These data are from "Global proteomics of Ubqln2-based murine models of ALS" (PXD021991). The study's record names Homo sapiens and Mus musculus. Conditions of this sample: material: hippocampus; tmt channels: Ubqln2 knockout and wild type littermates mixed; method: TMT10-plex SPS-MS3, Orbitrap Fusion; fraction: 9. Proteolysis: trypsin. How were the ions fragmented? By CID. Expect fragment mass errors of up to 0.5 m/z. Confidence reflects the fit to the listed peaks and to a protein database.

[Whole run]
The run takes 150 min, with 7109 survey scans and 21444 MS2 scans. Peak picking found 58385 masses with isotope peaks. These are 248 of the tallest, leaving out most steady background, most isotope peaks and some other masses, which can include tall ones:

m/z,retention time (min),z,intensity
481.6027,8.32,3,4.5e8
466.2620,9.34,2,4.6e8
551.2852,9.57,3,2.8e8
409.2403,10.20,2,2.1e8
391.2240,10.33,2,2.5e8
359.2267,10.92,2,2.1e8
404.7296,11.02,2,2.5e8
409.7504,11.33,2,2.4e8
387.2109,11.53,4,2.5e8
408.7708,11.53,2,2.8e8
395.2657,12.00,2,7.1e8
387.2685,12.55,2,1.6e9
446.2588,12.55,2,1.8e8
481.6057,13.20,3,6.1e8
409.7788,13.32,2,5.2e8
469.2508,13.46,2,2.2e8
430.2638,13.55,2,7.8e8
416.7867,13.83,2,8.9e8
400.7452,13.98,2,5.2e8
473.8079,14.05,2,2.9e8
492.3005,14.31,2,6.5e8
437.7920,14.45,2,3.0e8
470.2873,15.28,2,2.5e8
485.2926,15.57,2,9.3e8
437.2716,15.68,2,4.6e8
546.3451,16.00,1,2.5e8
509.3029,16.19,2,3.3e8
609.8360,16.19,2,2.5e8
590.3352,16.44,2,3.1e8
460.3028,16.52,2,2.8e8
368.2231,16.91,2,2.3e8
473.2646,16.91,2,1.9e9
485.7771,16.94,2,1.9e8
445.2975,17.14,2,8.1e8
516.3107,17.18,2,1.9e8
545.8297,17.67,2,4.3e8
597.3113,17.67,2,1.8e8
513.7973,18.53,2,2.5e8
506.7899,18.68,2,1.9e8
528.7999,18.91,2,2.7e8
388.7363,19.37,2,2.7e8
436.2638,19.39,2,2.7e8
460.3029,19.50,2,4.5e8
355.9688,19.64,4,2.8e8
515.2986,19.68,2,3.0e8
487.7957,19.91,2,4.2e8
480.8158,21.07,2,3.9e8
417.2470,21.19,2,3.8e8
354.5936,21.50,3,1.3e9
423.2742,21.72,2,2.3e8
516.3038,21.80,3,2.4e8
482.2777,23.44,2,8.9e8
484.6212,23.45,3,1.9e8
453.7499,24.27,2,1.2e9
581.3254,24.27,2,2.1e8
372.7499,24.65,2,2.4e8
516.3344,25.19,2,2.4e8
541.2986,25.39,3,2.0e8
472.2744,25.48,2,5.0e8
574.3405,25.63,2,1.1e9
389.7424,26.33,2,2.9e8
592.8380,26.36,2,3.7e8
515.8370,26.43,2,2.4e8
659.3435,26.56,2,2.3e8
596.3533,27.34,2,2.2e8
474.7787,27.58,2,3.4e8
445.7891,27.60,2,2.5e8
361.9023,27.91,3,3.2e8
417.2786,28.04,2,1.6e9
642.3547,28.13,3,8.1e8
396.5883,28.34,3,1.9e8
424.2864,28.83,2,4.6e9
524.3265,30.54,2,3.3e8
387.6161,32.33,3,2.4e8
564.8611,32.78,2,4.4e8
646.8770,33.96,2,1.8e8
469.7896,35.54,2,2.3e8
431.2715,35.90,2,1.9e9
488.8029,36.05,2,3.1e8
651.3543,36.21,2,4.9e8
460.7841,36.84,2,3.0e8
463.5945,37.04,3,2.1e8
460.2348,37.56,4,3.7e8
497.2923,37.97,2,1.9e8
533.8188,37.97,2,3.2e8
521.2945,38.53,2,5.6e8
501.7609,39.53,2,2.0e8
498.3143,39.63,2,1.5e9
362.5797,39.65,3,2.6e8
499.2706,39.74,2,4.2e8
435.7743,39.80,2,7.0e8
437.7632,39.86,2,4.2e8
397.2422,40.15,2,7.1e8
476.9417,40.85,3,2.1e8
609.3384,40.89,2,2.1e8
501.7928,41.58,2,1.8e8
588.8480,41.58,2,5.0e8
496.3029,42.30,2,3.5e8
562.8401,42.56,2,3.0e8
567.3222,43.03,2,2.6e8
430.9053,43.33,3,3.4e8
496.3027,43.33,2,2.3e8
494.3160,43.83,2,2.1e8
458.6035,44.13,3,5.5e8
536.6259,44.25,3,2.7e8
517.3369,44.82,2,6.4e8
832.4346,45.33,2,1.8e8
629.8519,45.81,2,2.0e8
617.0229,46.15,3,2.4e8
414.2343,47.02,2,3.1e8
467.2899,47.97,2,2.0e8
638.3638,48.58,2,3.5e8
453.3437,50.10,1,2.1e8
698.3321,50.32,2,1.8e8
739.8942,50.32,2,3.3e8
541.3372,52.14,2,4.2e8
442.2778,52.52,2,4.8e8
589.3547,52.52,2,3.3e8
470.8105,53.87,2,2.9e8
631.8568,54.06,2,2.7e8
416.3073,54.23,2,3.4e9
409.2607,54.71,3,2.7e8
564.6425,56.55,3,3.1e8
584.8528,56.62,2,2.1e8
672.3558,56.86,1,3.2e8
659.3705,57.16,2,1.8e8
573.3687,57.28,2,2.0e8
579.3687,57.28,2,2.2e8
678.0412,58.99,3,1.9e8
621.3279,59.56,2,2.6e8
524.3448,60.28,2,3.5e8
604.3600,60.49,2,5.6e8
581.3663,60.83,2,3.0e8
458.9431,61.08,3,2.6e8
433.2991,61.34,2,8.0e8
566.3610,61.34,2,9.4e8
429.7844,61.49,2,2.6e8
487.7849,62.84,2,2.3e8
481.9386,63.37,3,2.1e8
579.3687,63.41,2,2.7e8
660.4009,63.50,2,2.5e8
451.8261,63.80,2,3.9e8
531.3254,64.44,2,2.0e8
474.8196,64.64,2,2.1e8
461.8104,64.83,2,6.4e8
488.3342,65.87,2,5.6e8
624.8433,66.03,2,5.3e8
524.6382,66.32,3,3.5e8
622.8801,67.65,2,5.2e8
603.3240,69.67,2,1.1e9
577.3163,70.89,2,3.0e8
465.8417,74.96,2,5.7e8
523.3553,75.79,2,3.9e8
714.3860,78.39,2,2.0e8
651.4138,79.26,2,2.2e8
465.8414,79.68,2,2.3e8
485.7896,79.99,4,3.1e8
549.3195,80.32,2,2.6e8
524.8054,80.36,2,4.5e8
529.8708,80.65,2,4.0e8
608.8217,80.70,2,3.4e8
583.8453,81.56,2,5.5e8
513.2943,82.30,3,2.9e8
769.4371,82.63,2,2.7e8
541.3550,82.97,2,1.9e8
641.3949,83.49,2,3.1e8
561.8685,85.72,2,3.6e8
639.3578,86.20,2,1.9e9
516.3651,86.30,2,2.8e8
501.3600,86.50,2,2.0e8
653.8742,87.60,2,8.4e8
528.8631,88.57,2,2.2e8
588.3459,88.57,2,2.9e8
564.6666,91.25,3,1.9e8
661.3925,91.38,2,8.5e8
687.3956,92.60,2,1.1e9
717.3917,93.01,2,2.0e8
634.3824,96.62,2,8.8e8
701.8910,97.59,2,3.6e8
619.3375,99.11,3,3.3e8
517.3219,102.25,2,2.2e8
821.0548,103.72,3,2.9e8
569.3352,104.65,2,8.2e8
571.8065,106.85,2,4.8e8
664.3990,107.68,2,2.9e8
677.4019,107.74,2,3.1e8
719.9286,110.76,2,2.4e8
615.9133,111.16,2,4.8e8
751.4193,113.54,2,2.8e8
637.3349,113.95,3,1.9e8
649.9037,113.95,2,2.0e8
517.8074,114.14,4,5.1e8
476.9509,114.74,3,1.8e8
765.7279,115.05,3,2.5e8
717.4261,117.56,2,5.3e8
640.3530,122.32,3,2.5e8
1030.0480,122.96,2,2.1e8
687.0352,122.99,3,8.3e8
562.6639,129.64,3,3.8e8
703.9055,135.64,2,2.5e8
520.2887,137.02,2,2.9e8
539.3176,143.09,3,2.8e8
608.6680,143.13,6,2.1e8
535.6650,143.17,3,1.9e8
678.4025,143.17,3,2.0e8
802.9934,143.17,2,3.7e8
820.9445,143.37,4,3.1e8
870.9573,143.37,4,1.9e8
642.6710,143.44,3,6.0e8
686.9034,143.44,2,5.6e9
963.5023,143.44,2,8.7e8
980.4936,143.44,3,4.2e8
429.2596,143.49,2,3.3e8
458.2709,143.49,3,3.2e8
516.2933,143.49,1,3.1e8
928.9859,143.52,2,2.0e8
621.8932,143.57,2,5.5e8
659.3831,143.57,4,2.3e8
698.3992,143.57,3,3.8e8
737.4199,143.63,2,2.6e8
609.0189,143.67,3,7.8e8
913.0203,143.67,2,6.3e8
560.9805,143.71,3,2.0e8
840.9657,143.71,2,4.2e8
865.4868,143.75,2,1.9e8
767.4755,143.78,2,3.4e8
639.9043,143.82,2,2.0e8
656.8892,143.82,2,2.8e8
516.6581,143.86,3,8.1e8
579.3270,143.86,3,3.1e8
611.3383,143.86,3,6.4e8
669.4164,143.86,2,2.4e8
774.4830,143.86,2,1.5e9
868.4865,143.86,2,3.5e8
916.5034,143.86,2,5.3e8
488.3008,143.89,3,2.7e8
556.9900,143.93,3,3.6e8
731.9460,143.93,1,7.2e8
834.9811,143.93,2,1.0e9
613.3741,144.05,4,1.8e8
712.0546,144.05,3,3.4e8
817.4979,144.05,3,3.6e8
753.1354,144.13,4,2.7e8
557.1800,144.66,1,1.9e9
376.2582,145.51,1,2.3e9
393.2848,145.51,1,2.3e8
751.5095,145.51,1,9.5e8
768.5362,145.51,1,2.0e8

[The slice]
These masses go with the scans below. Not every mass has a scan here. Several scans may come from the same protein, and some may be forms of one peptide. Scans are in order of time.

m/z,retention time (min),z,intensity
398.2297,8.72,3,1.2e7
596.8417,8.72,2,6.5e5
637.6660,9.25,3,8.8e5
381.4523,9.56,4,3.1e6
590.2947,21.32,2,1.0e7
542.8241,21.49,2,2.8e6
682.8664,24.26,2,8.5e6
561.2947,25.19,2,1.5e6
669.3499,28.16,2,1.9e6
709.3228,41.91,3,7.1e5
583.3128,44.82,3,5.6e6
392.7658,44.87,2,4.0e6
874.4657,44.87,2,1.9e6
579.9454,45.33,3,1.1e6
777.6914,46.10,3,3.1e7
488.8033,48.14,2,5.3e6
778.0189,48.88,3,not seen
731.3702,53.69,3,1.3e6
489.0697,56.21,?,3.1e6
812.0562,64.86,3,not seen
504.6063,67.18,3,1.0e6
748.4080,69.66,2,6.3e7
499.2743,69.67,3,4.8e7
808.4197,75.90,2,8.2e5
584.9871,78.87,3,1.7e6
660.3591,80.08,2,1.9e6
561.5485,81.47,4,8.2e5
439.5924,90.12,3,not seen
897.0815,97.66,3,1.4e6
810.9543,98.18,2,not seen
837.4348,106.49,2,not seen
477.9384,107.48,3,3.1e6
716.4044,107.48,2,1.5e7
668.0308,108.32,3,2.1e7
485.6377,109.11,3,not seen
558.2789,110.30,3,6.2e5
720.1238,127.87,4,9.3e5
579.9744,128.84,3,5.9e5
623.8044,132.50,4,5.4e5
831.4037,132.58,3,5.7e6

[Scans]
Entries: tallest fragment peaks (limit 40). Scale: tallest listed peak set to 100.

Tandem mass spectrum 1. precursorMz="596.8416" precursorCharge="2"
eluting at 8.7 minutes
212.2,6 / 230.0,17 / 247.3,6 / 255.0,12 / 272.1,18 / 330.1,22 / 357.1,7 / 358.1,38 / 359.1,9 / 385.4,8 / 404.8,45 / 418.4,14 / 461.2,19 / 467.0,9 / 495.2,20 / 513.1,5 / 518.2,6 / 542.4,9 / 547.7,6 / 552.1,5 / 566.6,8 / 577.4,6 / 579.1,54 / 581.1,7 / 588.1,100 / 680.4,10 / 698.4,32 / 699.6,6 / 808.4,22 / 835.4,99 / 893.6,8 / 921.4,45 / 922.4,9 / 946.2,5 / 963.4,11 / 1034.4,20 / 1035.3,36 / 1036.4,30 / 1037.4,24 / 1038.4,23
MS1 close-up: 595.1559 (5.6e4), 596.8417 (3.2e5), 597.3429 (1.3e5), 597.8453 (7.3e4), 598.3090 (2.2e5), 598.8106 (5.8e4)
Assignments: y_2-17 at 255.0, y_2 at 272.1, a_1 at 330.1, b_1 at 358.1, b_1 iso1 at 359.1, b_5^2 at 404.8, y_7^2 at 418.4, b_6^2 at 461.2, b_2 at 495.2, precursor-18^2 at 588.1, b_4 at 680.4, y_6 at 698.4, y_6 iso1 at 699.6, b_5 at 808.4, y_7 at 835.4, b_6 at 921.4, b_6 iso1 at 922.4
Peptide call: (+229.16)-QHGQQLPR (99%)

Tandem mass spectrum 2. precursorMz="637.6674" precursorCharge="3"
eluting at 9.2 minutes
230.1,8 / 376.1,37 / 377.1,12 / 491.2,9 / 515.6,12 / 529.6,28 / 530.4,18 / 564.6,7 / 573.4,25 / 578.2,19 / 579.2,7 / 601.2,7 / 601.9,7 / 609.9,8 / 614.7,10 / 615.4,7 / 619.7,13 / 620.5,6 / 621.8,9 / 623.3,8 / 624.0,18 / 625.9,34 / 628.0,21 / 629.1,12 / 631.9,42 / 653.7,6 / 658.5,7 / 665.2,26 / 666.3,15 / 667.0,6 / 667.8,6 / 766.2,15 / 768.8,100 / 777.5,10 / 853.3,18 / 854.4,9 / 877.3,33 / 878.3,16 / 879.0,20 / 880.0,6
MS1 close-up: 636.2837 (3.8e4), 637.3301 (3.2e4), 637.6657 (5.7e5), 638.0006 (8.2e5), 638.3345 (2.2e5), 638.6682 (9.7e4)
Assignments: y_1 at 376.1, y_1 iso1 at 377.1, y_2 at 491.2, b_8^2 at 529.6, b_9^2 at 573.4, y_3 at 578.2, y_3 iso1 at 579.2, b_10-18^2 at 614.7, b_10^2 at 624.0, precursor-18^3 at 631.9, y_4 at 665.2, b_11^2 at 667.8, y_5 at 766.2, b_13^2 at 768.8, y_6 at 853.3, y_6 iso1 at 854.4
Peptide call: (+229.16)-RSPQGSSESTSSDK(+229.16) (99%)

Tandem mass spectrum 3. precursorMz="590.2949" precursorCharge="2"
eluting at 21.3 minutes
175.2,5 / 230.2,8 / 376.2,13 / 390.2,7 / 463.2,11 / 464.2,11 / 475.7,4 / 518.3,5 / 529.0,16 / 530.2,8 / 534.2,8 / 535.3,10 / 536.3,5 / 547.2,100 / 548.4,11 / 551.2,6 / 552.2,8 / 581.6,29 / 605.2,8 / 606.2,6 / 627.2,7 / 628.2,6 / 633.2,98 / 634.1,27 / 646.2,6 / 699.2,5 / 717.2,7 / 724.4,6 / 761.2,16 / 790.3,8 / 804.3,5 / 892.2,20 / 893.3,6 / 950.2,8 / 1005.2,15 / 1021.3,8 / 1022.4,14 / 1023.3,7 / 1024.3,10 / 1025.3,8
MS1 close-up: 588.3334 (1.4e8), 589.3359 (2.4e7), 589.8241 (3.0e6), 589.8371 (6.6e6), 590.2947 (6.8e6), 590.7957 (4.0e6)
Assignments: y_1 at 175.2, b_1 at 390.2, b_2 at 518.3, y_4 at 547.2, y_4 iso1 at 548.4, a_3 at 605.2, b_3 at 633.2, b_3 iso1 at 634.1, b_4 at 761.2, y_6 at 790.3, b_5 at 892.2, b_5 iso1 at 893.3, b_6 at 1005.2
Peptide call: (+229.16)-C(+57.02)QDQMLR (98%)

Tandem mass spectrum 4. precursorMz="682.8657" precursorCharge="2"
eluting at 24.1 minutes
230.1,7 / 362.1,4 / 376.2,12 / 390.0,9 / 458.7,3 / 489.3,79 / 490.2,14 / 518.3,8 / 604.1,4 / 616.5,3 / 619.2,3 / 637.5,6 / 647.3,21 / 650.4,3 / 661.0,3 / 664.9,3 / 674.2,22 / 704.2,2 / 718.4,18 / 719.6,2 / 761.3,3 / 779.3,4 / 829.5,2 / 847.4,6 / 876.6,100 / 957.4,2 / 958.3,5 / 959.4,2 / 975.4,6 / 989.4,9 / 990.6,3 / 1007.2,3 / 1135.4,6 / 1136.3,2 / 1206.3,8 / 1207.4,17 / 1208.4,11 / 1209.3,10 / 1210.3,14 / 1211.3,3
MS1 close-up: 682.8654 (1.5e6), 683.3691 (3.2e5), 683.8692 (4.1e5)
Assignments: a_1 at 362.1, y_1 at 376.2, b_1 at 390.0, y_2 at 489.3, b_2 at 518.3, a_3 at 619.2, b_3 at 647.3, b_4 at 704.2, y_5 at 718.4, b_5 at 761.3, y_6-18 at 829.5, y_6 at 847.4, y_7-18 at 957.4, y_7-17 at 958.3, y_7-17 iso1 at 959.4, y_7 at 975.4, b_7 at 989.4
Peptide call: (+229.16)-C(+57.02)QEGGDIK(+229.16) (99%)

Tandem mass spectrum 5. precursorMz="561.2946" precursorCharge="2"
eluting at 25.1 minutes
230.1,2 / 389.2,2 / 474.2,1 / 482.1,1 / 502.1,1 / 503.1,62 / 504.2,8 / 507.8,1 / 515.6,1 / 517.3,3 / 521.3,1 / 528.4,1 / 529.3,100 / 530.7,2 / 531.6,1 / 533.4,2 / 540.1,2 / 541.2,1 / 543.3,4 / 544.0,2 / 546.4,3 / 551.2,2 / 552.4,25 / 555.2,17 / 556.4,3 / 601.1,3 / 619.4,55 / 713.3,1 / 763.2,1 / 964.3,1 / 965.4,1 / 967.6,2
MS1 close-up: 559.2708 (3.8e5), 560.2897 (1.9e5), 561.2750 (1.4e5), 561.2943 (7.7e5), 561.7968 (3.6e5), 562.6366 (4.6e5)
Assignments: b_3 at 503.1, precursor-18^2 at 552.4, y_5 at 619.4
Peptide call: (+229.16)-ASDPLM(+15.99)SR (75%)

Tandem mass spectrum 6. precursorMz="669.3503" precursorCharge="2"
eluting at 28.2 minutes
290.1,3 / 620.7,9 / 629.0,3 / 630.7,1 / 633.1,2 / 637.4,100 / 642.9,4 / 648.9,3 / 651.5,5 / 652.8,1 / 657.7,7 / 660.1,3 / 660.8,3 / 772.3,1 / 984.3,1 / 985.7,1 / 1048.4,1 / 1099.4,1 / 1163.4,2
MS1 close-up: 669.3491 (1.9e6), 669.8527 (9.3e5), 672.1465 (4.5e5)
Assignments: y_2 at 290.1, precursor-18^2 at 660.1, b_5 at 772.3, b_7 at 1048.4, b_8 at 1163.4
Peptide call: (+229.16)-TQTLVM(+15.99)EDR (90%)

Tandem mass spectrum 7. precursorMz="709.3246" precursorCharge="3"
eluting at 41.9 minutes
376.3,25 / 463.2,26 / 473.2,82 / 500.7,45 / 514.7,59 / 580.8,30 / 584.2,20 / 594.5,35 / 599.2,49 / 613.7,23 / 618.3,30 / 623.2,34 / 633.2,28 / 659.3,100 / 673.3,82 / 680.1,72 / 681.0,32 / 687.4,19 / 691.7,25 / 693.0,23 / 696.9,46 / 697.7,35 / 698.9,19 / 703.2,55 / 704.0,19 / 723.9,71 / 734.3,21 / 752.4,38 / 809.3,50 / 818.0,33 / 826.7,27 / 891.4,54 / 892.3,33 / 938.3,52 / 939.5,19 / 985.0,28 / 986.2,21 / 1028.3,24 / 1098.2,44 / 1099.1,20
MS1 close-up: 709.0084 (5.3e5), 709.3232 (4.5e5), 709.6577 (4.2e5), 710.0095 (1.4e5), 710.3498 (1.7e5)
Assignments: y_1 at 376.3, y_2 at 463.2, b_7^2 at 514.7, b_4 at 584.2, b_8^2 at 594.5, y_8^2 at 618.3, y_3 at 623.2, b_9^2 at 659.3, y_4 at 680.1, y_4 iso1 at 681.0, y_9^2 at 691.7, precursor-18^3 at 703.2, b_10^2 at 723.9, b_11^2 at 752.4, y_5 at 809.3, b_6 at 891.4, b_6 iso1 at 892.3, y_6 at 938.3, b_7 at 1028.3, y_7 at 1098.2, y_7 iso1 at 1099.1
Peptide call: (+229.16)-AGPEC(+57.02)FHC(+57.02)EEGC(+57.02)SK(+229.16) (99%)

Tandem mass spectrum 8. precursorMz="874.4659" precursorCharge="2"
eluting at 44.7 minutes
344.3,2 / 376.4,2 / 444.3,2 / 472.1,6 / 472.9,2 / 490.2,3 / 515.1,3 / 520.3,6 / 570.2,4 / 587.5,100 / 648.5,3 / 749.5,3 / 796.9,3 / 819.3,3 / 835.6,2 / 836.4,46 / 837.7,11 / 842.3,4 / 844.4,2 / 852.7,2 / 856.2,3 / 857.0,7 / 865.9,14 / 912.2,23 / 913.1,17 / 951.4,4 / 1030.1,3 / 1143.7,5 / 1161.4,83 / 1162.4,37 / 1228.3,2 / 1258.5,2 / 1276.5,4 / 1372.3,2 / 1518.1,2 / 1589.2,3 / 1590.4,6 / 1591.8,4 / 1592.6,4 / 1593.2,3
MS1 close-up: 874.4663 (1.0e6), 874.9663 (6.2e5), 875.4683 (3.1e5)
Assignments: b_1 at 344.3, y_1 at 376.4, a_2 at 444.3, b_2 at 472.1, y_3 at 520.3, b_3-17 at 570.2, b_3 at 587.5, y_4 at 648.5, y_5 at 749.5, y_6-17 at 819.3, y_6 at 836.4, b_6 at 912.2, b_6 iso1 at 913.1, y_7 at 951.4, y_9-18 at 1143.7, y_9 at 1161.4, y_9 iso1 at 1162.4, y_10-18 at 1258.5, y_10 at 1276.5
Peptide call: (+229.16)-NQDPLDSTQGSK(+229.16) (99%)

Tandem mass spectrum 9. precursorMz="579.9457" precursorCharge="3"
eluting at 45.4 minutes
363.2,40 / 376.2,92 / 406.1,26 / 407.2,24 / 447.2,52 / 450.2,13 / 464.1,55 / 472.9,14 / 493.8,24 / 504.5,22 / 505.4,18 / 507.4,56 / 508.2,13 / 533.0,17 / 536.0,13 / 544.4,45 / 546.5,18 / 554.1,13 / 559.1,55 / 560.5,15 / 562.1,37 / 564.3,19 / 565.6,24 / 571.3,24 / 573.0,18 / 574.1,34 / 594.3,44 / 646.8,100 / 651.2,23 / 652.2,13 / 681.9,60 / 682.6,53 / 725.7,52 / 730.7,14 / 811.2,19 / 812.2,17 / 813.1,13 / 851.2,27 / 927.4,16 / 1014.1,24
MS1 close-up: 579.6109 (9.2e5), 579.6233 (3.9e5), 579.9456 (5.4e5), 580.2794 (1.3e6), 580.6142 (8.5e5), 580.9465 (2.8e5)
Assignments: none
Peptide call: unidentified

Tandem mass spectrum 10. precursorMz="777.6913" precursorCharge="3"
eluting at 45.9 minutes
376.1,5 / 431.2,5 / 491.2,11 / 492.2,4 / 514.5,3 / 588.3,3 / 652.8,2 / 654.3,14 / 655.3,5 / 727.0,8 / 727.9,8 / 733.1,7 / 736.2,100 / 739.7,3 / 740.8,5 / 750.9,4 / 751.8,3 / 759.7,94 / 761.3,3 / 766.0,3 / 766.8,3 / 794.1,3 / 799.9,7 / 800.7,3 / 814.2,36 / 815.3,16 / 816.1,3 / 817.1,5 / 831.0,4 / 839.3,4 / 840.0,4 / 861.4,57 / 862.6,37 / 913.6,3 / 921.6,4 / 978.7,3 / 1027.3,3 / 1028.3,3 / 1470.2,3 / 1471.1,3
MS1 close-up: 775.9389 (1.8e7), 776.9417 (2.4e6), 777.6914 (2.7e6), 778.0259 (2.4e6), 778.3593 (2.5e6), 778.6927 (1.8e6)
Assignments: y_1 at 376.1, y_2 at 491.2, y_2 iso1 at 492.2, b_9^2 at 652.8, y_3 at 654.3, y_3 iso1 at 655.3, y_10-18^2 or y_10-17^2 at 727.0, b_4 at 733.1, y_10^2 at 736.2, b_11^2 at 759.7, y_11^2 at 799.9, y_4 at 814.2, y_4 iso1 at 815.3, b_12^2 at 839.3, b_5 at 861.4, y_6 at 1027.3
Peptide call: (+229.16)-C(+57.02)NTQQPGC(+57.02)ENVC(+57.02)YDK(+229.16) (99%)

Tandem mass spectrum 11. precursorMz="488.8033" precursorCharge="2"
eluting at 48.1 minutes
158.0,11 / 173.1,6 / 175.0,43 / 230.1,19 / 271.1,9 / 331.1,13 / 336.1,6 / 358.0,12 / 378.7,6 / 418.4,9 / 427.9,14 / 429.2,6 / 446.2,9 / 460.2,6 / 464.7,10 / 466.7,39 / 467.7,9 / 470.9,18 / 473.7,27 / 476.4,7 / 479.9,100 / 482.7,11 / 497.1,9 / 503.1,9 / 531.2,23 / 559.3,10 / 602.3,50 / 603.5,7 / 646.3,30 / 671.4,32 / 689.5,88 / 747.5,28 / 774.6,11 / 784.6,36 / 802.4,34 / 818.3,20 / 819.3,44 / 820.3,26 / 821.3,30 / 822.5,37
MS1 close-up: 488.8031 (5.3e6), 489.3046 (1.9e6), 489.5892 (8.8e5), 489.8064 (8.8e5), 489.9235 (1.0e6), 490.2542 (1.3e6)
Assignments: y_1-17 at 158.0, y_1 at 175.0, y_2-17 or y_5-18^2 at 271.1, b_1 at 331.1, y_3-17 at 358.0, y_4-17 at 429.2, y_4 at 446.2, precursor-18^2 at 479.9, b_3 at 531.2, y_5 at 559.3, b_4 at 602.3, y_6 at 646.3, b_5-18 at 671.4, b_6 at 802.4
Peptide call: (+229.16)-TSLASLR (90%) / (+229.16)-TSIASLR (10%)

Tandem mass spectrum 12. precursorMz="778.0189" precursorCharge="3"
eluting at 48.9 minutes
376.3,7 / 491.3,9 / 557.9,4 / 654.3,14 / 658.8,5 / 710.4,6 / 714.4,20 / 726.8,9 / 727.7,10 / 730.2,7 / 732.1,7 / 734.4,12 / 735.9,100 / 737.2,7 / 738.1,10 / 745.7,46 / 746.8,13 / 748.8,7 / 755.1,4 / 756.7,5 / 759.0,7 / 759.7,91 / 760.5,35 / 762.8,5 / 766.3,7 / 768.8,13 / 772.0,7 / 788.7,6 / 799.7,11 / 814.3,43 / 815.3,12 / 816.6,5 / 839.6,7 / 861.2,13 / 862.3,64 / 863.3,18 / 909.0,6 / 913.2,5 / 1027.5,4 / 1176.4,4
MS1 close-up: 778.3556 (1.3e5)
Relative to scan 10, the neutral mass is about 0.98 Da heavier. Shared peaks include that scan's b_11^2, y_1, y_2, y_3, y_4, y_6, y_10^2 and y_11^2.
Assignments: y_1 at 376.3, y_2 at 491.3, y_3 at 654.3, y_8^2 at 658.8, b_10^2 at 710.4, y_10-18^2 at 726.8, b_4 at 734.4, y_10^2 at 735.9, b_11^2 at 759.7, precursor-18^3 at 772.0, y_11^2 at 799.7, y_4 at 814.3, y_4 iso1 at 815.3, b_5 at 862.3, b_5 iso1 at 863.3, y_6 at 1027.5, b_8 at 1176.4
Peptide call: (+229.16)-C(+57.02)N(+0.98)TQQPGC(+57.02)ENVC(+57.02)YDK(+229.16) (60%) / (+229.16)-C(+57.02)NTQ(+0.98)QPGC(+57.02)ENVC(+57.02)YDK(+229.16) (35%)

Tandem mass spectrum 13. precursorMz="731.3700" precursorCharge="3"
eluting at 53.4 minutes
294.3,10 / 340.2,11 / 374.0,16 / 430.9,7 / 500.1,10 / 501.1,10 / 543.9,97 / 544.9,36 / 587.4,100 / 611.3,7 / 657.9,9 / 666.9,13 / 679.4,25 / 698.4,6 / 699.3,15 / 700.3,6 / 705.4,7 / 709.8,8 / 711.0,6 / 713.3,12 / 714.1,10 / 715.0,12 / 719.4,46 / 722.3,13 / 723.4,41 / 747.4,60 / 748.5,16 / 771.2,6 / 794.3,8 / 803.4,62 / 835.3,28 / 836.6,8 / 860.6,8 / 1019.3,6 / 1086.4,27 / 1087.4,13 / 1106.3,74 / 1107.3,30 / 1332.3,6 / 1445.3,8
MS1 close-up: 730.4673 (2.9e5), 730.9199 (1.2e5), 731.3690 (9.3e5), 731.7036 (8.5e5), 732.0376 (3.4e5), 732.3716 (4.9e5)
Assignments: y_3^2 at 294.3, y_4^2 at 374.0, y_5^2 at 430.9, y_7^2 at 543.9, y_3 or y_8^2 at 587.4, b_11-18^2 at 657.9, b_11^2 at 666.9, y_10^2 at 679.4, b_12^2 at 723.4, y_4 at 747.4, y_4 iso1 at 748.5, b_13-18^2 at 794.3, b_13^2 at 803.4, b_6 at 835.3, y_5 at 860.6, b_8 at 1019.3, y_7 at 1086.4, y_7 iso1 at 1087.4, b_9 at 1106.3, b_9 iso1 at 1107.3
Peptide call: (+229.16)-SETSSNPSSPEIC(+57.02)PNK(+229.16) (90%)

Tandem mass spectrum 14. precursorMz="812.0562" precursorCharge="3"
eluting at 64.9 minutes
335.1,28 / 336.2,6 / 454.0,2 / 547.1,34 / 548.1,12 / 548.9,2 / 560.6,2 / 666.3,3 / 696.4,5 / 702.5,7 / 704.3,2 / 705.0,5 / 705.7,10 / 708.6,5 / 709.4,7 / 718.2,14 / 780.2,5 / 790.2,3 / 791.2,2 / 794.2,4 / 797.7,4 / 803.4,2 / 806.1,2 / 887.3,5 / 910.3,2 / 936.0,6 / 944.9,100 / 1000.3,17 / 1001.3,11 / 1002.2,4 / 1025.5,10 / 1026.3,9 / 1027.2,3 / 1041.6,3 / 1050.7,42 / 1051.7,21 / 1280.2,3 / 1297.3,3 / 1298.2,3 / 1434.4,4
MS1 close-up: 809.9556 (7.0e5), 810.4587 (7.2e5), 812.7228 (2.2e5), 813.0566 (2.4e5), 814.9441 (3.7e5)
Assignments: y_2 at 335.1, y_4 at 547.1, y_4 iso1 at 548.1, y_12^2 at 705.7, b_11^2 at 718.2, y_6 at 790.2, precursor-18^3 at 806.1, b_6 at 910.3, b_15^2 at 944.9, y_8 at 1000.3, y_8 iso1 at 1001.3, b_7 at 1025.5, b_17-18^2 at 1041.6, b_17^2 at 1050.7
Peptide call: (+229.16)-TTTTYLDNGTHPIQDPDC(+57.02)R (99%)

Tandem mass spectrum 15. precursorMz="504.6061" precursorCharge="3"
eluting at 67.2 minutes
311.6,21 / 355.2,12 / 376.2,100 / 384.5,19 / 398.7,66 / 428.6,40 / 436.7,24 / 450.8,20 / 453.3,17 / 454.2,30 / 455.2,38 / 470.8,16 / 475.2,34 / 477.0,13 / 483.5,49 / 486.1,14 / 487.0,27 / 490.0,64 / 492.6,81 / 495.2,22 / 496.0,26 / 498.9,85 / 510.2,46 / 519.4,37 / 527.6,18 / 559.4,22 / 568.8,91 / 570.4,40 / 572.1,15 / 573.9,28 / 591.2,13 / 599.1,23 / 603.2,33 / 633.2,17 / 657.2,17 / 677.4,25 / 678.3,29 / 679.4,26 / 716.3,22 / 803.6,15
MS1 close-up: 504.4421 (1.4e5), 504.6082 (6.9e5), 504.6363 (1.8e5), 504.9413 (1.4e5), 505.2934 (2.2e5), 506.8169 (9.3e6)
Assignments: y_3^2 at 311.6, y_4^2 at 355.2, y_1 at 376.2, y_5^2 at 398.7, b_6-18^2 at 436.7, y_2 at 475.2, precursor-18^3 at 498.9, b_7-18^2 at 510.2, b_7^2 at 519.4, y_7^2 at 527.6, b_8^2 at 568.8, b_4 at 716.3
Peptide call: (+229.16)-DIEESSM(+15.99)VK(+229.16) (99%)

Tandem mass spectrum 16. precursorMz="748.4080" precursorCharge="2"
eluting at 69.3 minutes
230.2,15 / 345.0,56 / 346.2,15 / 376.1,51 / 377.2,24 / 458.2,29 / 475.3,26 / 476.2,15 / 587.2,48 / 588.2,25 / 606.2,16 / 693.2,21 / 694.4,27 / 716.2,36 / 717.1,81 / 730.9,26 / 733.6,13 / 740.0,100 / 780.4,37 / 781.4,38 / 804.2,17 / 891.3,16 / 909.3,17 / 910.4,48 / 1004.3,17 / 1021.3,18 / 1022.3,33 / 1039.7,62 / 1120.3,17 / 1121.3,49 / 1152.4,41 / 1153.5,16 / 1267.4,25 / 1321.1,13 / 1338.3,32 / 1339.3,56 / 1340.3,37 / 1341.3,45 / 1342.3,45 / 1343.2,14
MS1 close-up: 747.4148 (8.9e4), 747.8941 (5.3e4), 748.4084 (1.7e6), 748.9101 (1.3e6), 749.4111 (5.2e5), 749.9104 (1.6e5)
Against scan 15, this peptide measures about 16.00 Da lighter. Recurring here: scan 15's b_4, y_1 and y_2.
Assignments: b_1 at 345.0, y_1 at 376.1, b_2 at 458.2, y_2 at 475.3, b_3 at 587.2, y_3 at 606.2, y_4 at 693.2, b_4 at 716.2, y_5 at 780.4, y_6-18 at 891.3, y_6 at 909.3, b_7 at 1021.3, b_8 at 1120.3
Peptide call: (+229.16)-DIEESSMVK(+229.16) (99%)

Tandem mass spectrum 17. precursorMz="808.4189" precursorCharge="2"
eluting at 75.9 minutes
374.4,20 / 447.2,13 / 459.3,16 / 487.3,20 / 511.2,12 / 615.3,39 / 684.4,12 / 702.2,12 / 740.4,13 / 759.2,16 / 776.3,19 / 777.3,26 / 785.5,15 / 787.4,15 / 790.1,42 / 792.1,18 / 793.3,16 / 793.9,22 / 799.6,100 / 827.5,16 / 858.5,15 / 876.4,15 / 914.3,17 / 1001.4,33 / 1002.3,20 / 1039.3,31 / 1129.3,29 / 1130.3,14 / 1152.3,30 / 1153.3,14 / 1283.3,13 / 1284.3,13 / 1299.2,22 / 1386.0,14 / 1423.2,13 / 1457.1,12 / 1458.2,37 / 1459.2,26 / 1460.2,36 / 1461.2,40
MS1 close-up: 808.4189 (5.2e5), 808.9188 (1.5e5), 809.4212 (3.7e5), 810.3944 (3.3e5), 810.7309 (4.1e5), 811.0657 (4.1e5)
Assignments: b_2 at 374.4, y_4-17 at 447.2, a_3 at 459.3, b_3 at 487.3, b_4 at 615.3, b_5-18 at 684.4, b_5 at 702.2, y_6 at 740.4, precursor-18^2 at 799.6, y_7 at 827.5, b_7-18 at 858.5, b_7 at 876.4, y_8 at 914.3, y_9 at 1001.4, y_9 iso1 at 1002.3, b_8 at 1039.3, y_10 at 1129.3, y_10 iso1 at 1130.3, b_9 at 1152.3, b_9 iso1 at 1153.3, b_10 at 1283.3
Peptide call: (+229.16)-SGLQSSSYLMSAR (99%)

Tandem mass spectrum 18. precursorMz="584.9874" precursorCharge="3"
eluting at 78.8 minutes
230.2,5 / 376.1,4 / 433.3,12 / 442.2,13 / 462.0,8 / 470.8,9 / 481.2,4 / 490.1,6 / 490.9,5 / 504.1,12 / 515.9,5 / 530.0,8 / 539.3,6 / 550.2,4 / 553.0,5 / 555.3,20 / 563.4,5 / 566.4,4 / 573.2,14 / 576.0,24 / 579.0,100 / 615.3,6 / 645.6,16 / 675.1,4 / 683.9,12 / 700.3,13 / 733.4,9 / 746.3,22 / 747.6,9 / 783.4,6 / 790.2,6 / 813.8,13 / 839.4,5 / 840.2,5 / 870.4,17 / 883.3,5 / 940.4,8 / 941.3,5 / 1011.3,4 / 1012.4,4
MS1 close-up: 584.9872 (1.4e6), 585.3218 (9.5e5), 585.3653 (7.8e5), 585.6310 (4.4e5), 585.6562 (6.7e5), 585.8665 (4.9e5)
Assignments: y_7-18^2 at 433.3, y_7^2 at 442.2, y_8^2 at 470.8, b_8^2 at 504.1, b_3 at 530.0, precursor-18^3 at 579.0, a_4 at 615.3, b_11^2 at 683.9, b_5 at 700.3, b_12^2 at 733.4, y_6 at 746.3, b_7 at 870.4, y_7 at 883.3, y_8 at 940.4, y_8 iso1 at 941.3
Peptide call: (+229.16)-DGQLGLGHTEEVLR (99%)

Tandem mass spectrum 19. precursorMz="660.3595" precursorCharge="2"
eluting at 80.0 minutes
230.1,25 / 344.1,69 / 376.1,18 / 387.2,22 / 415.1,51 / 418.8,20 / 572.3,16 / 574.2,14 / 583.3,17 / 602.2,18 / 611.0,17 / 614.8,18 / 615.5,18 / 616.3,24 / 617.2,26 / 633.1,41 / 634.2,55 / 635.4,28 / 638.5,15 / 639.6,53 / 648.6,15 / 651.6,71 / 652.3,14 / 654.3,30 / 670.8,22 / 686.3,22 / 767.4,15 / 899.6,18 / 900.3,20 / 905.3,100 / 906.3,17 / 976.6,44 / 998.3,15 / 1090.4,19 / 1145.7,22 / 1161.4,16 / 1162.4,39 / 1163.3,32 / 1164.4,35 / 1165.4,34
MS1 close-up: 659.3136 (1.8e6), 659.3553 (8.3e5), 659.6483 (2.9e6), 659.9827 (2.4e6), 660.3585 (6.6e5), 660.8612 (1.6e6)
Assignments: b_1 at 344.1, y_3-17 at 376.1, a_2 at 387.2, b_2 at 415.1, b_4 at 583.3, precursor-18^2 at 651.6, b_5 at 654.3, b_6 at 767.4, y_8 at 905.3, y_8 iso1 at 906.3, y_9 at 976.6, b_8 at 998.3, b_9 at 1145.7
Peptide call: (+229.16)-NAPAALC(+57.02)AFR (99%)

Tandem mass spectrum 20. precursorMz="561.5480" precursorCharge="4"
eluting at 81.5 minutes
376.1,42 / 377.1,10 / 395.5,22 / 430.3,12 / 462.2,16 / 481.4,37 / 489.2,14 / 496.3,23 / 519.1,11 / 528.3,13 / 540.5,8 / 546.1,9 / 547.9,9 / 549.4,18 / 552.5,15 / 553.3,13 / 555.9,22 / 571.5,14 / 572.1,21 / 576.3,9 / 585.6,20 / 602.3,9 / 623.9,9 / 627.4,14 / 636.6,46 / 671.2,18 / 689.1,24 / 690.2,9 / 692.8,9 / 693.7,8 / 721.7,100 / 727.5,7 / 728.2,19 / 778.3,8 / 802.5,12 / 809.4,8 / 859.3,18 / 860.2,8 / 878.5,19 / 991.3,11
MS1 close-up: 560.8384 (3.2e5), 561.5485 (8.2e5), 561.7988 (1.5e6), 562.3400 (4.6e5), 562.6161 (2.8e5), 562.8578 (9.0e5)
Assignments: y_1 at 376.1, y_1 iso1 at 377.1, y_10^3 at 481.4, y_2 at 489.2, y_6^2 at 528.3, y_7^2 at 572.1, b_13^3 or b_9-18^2 at 585.6, b_3 at 602.3, y_8^2 at 636.6, b_4-18 at 671.2, b_4 at 689.1, b_4 iso1 at 690.2, y_9^2 at 692.8, y_10^2 at 721.7, b_11^2 at 728.2, y_11^2 at 778.3, b_12^2 at 809.4, b_6 at 859.3, b_6 iso1 at 860.2
Peptide call: (+229.16)-EQDSLGLESHEYHIK(+229.16) (99%)

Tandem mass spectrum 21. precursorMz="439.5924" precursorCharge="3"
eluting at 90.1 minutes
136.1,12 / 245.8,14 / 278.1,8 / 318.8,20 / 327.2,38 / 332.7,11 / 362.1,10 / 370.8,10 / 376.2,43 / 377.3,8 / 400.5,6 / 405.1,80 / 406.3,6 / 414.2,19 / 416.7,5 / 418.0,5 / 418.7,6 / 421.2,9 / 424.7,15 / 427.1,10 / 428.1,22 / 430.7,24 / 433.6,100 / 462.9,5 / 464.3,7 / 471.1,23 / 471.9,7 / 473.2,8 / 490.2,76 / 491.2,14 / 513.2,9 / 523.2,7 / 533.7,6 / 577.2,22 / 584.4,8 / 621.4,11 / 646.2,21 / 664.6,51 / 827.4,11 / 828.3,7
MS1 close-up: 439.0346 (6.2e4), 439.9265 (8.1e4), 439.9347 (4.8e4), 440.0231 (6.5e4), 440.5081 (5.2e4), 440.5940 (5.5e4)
Assignments: imm(Y) at 136.1, y_2^2 at 245.8, y_3^2 at 327.2, b_4^2 at 332.7, y_4^2 at 370.8, y_1 at 376.2, y_1 iso1 at 377.3, b_5-18^2 at 405.1, b_5^2 at 414.2, y_5^2 at 427.1, precursor-18^3 at 433.6, b_2 at 464.3, b_6^2 at 471.1, y_2-17 at 473.2, y_2 at 490.2, y_2 iso1 at 491.2, b_3 at 577.2, b_4-18 at 646.2, b_5 at 827.4, b_5 iso1 at 828.3
Peptide call: (+229.16)-SFLSYNK(+229.16) (99%)

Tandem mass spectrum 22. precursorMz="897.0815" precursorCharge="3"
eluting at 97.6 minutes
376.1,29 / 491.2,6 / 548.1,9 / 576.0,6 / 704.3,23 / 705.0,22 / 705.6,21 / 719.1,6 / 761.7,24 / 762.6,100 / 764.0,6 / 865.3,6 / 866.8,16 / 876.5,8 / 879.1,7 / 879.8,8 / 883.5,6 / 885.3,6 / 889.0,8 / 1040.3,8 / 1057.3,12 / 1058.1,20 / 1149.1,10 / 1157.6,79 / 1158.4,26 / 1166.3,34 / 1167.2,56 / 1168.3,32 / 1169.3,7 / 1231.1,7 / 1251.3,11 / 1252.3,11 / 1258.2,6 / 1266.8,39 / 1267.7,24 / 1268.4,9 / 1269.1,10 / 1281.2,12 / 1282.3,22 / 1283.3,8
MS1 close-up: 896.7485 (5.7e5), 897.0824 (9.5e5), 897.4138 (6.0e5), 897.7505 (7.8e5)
Assignments: y_1 at 376.1, y_2 at 491.2, a_3 at 548.1, b_3 at 576.0, y_9^2 at 704.3, y_15^3 at 705.0, b_10^2 at 719.1, y_10^2 at 761.7, y_15^2 at 1057.3, b_8 at 1166.3, y_8 at 1251.3, b_9 at 1281.2
Peptide call: (+229.16)-EGC(+57.02)PFC(+57.02)ADDRPC(+57.02)FVQEDK(+229.16) picked at isotope +1 (65%)

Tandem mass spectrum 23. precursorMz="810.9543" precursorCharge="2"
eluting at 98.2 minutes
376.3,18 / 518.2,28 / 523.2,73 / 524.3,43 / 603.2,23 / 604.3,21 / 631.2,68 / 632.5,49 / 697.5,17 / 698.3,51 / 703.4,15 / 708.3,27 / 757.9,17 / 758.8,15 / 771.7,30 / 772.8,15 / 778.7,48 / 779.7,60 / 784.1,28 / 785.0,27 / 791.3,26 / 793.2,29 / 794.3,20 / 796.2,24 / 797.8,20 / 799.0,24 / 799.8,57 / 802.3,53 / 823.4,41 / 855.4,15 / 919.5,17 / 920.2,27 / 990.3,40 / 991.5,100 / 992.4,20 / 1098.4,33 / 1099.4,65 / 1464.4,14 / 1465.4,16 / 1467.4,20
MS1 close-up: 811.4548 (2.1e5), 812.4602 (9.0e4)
Assignments: b_4 at 518.2, y_2 at 523.2, a_5 at 603.2, b_5 at 631.2, y_4-17 at 708.3, y_7 at 990.3, b_10 at 1098.4
Peptide call: (+229.16)-SSGGLPAPSDFK(+229.16) (75%)

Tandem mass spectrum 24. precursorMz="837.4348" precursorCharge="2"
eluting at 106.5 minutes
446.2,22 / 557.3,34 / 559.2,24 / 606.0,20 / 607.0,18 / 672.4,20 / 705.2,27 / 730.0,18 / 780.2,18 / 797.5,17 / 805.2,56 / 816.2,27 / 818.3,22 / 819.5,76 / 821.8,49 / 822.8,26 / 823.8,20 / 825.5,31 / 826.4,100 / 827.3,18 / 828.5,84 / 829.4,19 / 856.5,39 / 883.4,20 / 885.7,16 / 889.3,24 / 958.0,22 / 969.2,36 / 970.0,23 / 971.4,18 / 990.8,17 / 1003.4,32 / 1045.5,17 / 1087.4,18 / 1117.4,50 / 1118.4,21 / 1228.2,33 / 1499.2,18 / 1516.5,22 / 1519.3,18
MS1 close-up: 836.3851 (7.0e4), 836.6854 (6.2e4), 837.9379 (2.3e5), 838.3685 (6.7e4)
Assignments: b_2 at 446.2, y_4 at 557.3, b_3 at 606.0, b_4 at 705.2, b_5 at 818.3, precursor-18^2 at 828.5, y_7 at 856.5, b_6 at 889.3, y_8 at 969.2, y_8 iso1 at 970.0, b_7 at 1003.4, b_8 at 1117.4, b_8 iso1 at 1118.4, y_10 at 1228.2
Peptide call: (+229.16)-SEC(+57.02)VLANNPWVR (99%)

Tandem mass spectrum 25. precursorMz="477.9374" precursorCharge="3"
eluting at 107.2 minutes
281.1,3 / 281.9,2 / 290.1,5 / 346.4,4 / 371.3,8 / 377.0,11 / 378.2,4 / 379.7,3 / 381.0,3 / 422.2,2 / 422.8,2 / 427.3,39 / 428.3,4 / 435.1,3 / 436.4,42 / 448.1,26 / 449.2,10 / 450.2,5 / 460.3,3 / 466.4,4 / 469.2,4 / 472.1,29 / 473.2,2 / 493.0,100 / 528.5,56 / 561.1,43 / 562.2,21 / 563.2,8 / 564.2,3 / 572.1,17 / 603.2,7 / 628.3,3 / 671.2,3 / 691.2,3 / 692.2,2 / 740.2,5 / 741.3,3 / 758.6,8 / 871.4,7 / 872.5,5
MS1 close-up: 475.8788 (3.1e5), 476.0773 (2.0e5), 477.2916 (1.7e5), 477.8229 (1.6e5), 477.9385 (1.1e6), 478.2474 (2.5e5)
Assignments: y_5^2 at 281.1, y_2 at 290.1, y_3 at 377.0, y_3 iso1 at 378.2, b_5^2 at 379.7, y_7^2 at 381.0, b_6-18^2 at 427.3, b_6^2 at 436.4, y_4 at 448.1, y_4 iso1 at 449.2, precursor-18^3 at 472.1, b_7^2 at 493.0, b_8^2 at 528.5, y_5 at 561.1, y_5 iso1 at 562.2, b_9^2 at 572.1, b_4 at 671.2, b_5 at 758.6, b_6 at 871.4
Peptide call: (+229.16)-QALESILASDR (99%)

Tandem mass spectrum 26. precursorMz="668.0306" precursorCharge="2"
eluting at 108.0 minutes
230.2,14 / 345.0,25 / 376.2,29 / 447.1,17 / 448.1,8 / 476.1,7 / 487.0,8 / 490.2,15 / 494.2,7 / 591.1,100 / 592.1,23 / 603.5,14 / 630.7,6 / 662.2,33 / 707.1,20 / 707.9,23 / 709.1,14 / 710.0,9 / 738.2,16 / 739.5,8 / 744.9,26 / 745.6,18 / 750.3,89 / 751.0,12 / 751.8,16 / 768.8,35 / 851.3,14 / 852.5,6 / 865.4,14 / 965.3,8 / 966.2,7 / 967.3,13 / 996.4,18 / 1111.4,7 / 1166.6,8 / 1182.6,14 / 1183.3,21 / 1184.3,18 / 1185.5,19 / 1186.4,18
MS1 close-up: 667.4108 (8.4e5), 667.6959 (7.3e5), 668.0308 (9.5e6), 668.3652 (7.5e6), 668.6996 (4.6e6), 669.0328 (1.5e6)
Assignments: none
Peptide call: no confident match

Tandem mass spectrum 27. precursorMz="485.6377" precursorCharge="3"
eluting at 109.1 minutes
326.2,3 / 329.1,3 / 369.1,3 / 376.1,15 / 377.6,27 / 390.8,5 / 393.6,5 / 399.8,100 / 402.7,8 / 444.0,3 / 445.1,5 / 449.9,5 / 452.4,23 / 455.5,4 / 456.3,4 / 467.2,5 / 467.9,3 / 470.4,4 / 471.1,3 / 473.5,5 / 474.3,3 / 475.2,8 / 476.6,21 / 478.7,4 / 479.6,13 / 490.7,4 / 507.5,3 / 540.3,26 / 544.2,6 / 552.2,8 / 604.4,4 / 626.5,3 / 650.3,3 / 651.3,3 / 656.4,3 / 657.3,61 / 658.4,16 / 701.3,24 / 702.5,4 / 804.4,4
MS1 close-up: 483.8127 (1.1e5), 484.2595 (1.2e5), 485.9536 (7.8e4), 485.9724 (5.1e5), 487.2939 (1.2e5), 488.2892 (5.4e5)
Assignments: b_4^2 at 329.1, y_1 at 376.1, b_5^2 at 377.6, y_5^2 at 399.8, y_6^2 at 456.3, y_2 at 475.2, precursor-18^3 at 479.6, b_7^2 at 490.7, b_8^2 at 540.3, b_3 at 544.2, y_3 at 604.4, b_4 at 657.3, b_4 iso1 at 658.4, y_4 at 701.3, y_4 iso1 at 702.5
Peptide call: (+229.16)-SLNLPPEVK(+229.16) (99%)

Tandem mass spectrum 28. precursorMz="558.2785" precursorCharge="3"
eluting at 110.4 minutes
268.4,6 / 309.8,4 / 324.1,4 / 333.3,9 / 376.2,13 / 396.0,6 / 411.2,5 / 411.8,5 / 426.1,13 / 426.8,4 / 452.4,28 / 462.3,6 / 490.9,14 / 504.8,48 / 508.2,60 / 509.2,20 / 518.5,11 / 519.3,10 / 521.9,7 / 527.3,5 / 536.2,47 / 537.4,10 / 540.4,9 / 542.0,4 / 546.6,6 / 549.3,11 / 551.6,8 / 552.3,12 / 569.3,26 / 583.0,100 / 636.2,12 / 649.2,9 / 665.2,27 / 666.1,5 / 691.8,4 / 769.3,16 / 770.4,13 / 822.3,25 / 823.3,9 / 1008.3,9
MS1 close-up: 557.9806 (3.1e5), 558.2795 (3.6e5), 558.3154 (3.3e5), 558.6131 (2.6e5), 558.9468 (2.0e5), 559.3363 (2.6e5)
Assignments: y_3^2 at 333.3, y_1 at 376.2, b_4^2 at 411.8, y_4^2 at 426.1, b_5^2 at 504.8, b_2 at 508.2, b_2 iso1 at 509.2, y_2 at 536.2, precursor-18^3 at 552.3, b_6^2 at 569.3, y_6^2 at 583.0, b_3 at 636.2, b_7^2 at 649.2, y_3 at 665.2, y_3 iso1 at 666.1, b_4 at 822.3, b_4 iso1 at 823.3, b_5 at 1008.3
Peptide call: (+229.16)-YDQWWEC(+57.02)K(+229.16) (99%)

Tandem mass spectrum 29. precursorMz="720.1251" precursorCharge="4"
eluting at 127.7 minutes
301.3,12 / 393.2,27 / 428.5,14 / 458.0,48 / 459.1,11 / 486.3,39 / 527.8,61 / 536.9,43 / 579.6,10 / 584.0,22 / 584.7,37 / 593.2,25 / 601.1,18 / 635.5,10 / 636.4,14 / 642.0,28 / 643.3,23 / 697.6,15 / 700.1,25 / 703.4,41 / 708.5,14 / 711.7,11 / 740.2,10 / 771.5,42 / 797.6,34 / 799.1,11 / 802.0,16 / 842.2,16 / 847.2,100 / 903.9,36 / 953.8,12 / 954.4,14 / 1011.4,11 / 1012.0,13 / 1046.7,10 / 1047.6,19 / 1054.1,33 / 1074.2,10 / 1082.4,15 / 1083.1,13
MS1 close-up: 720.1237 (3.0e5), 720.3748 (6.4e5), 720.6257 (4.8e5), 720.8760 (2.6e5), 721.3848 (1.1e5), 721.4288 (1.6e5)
Assignments: b_3^2 at 301.3, b_5^2 at 393.2, b_6^2 at 428.5, y_4 at 458.0, y_4 iso1 at 459.1, b_7^2 at 486.3, b_8^2 at 536.9, b_9^2 at 593.2, b_3 at 601.1, y_19^3 at 636.4, b_11^2 at 700.1, y_14^2 at 711.7, y_15^2 at 740.2, y_7 at 771.5, y_16^2 at 797.6, y_8 at 842.2, y_17^2 at 847.2, y_18^2 at 903.9, y_19^2 at 953.8, y_20^2 at 1011.4, y_21^2 at 1046.7, b_19^2 at 1054.1, y_22^2 at 1082.4
Peptide call: (+229.16)-FSHLAADTIVNGAATSHLAPTDPADR (98%)

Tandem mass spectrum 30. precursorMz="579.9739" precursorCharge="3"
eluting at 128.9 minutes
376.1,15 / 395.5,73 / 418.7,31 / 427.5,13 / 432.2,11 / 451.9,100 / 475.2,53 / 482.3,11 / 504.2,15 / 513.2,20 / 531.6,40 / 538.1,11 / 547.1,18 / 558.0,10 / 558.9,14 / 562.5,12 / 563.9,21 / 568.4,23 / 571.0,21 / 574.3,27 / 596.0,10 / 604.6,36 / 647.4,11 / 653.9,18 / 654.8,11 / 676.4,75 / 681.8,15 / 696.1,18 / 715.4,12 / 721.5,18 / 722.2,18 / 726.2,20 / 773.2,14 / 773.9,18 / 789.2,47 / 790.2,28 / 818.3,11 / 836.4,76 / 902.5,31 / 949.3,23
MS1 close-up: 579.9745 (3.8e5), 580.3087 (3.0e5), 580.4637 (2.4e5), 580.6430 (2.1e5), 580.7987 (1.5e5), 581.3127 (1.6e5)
Assignments: y_7^2 at 418.7, y_4 or b_2 at 432.2, b_6^2 at 451.9, y_8^2 at 475.2, y_9^2 or b_7^2 at 531.6, y_5 at 547.1, precursor-18^3 at 574.3, y_11^2 or b_9^2 at 653.9, b_4 or y_6 at 676.4, b_11^2 at 726.2, b_5 at 789.2, b_5 iso1 at 790.2, y_7 at 836.4, b_6 at 902.5, y_8 at 949.3
Peptide call: (+229.16)-TTMILLC(+57.02)EDGSLR (90%)

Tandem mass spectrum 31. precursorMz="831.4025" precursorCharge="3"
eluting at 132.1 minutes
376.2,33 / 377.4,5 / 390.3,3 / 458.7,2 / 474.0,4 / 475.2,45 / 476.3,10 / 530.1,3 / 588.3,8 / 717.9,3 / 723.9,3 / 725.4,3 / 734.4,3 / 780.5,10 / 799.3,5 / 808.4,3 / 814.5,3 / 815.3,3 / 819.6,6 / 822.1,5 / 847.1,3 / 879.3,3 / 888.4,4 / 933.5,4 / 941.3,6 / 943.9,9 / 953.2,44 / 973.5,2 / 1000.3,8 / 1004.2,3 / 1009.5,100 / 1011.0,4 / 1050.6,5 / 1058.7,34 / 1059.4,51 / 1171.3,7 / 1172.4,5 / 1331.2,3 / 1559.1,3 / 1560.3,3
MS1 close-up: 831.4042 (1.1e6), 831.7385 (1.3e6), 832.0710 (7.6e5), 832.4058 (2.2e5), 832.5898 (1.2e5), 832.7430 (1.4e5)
Assignments: y_1 at 376.2, y_1 iso1 at 377.4, b_1 at 390.3, y_2 at 475.2, y_2 iso1 at 476.3, y_3 at 588.3, b_10^2 at 723.9, b_11^2 at 780.5, b_5-18 at 808.4, y_5-18 at 814.5, b_13-18^2 at 879.3, b_13^2 at 888.4, y_6 at 933.5, b_6 at 941.3, b_14-18^2 at 943.9, b_14^2 at 953.2, b_15-18^2 at 1000.3, b_15^2 at 1009.5, b_16^2 at 1059.4, b_8 at 1171.3, b_8 iso1 at 1172.4
Peptide call: (+229.16)-C(+57.02)FSTTDTEC(+57.02)DLTDEIVK(+229.16) (99%)

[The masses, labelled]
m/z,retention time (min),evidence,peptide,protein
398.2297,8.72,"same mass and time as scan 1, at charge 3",(+229.16)-QHGQQLPR,Gpr158
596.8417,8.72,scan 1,(+229.16)-QHGQQLPR,Gpr158
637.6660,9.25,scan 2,(+229.16)-RSPQGSSESTSSDK(+229.16),Sgsm1
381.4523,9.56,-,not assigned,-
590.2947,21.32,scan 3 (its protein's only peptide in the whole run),(+229.16)-C(+57.02)QDQMLR,Nrip2 (rests on one peptide)
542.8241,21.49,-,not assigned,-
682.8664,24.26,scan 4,(+229.16)-C(+57.02)QEGGDIK(+229.16),Jph1
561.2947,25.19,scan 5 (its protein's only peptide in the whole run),(+229.16)-ASDPLM(+15.99)SR (uncertain),"Rapgef2, if the peptide is right (rests on one peptide)"
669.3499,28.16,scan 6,(+229.16)-TQTLVM(+15.99)EDR,Gpr158
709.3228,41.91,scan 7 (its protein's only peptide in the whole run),(+229.16)-AGPEC(+57.02)FHC(+57.02)EEGC(+57.02)SK(+229.16),Nfxl1 (rests on one peptide)
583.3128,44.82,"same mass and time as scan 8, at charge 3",(+229.16)-NQDPLDSTQGSK(+229.16),Washc2
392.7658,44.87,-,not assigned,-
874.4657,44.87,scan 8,(+229.16)-NQDPLDSTQGSK(+229.16),Washc2
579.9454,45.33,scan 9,not assigned,-
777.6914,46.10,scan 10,(+229.16)-C(+57.02)NTQQPGC(+57.02)ENVC(+57.02)YDK(+229.16),Gja1
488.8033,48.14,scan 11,(+229.16)-TSLASLR,Jph1 (or a close relative)
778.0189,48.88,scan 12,(+229.16)-C(+57.02)N(+0.98)TQQPGC(+57.02)ENVC(+57.02)YDK(+229.16) (site uncertain),Gja1
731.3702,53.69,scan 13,(+229.16)-SETSSNPSSPEIC(+57.02)PNK(+229.16),Rap1gap2
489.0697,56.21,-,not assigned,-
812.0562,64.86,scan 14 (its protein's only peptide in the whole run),(+229.16)-TTTTYLDNGTHPIQDPDC(+57.02)R,Cbarp (rests on one peptide)
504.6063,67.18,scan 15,(+229.16)-DIEESSM(+15.99)VK(+229.16),Nefm
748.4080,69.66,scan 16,(+229.16)-DIEESSMVK(+229.16),Nefm
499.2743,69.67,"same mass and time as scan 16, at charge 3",(+229.16)-DIEESSMVK(+229.16),Nefm
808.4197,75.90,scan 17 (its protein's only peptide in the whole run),(+229.16)-SGLQSSSYLMSAR,Nefl (rests on one peptide)
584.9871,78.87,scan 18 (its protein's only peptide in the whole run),(+229.16)-DGQLGLGHTEEVLR,Sergef (rests on one peptide)
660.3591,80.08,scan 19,(+229.16)-NAPAALC(+57.02)AFR,Plxnd1
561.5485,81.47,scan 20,(+229.16)-EQDSLGLESHEYHIK(+229.16),Plxnd1
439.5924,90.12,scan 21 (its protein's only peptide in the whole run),(+229.16)-SFLSYNK(+229.16),Rufy2 (rests on one peptide)
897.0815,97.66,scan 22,(+229.16)-EGC(+57.02)PFC(+57.02)ADDRPC(+57.02)FVQEDK(+229.16) picked at isotope +1 (uncertain),"Gpr158, if the peptide is right"
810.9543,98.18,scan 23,(+229.16)-SSGGLPAPSDFK(+229.16) (uncertain),"Dpp8, if the peptide is right"
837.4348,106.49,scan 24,(+229.16)-SEC(+57.02)VLANNPWVR,Nbas
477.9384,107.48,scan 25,(+229.16)-QALESILASDR,Rab3gap2
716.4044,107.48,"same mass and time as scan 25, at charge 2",(+229.16)-QALESILASDR,Rab3gap2
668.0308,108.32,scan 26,not assigned,-
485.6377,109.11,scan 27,(+229.16)-SLNLPPEVK(+229.16),Apba2
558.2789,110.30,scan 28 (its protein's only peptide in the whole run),(+229.16)-YDQWWEC(+57.02)K(+229.16),Hectd3 (rests on one peptide)
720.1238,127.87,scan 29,(+229.16)-FSHLAADTIVNGAATSHLAPTDPADR,Hip1r
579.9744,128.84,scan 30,(+229.16)-TTMILLC(+57.02)EDGSLR,Ubr4
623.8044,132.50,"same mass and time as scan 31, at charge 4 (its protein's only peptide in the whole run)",(+229.16)-C(+57.02)FSTTDTEC(+57.02)DLTDEIVK(+229.16),F3 (rests on one peptide)
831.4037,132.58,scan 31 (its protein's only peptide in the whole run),(+229.16)-C(+57.02)FSTTDTEC(+57.02)DLTDEIVK(+229.16),F3 (rests on one peptide)

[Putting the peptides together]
- Scans 1 and 6: 2 peptides of Metabotropic glycine receptor (Gpr158, Q8C419). These scans cover residues 44-51 and 920-928 of its 1200 residues. Scan 22 may belong here too.
- Scans 4 and 11: 2 peptides of Junctophilin-1 (Jph1, Q9ET80). These scans cover residues 161-167 and 428-435 of its 660 residues. 1 of the peptides could also come from a close relative.
- Scans 19 and 20: 2 peptides of Plexin-D1 (Plxnd1, Q3UH93). These scans cover residues 385-394 and 1202-1216 of its 1925 residues.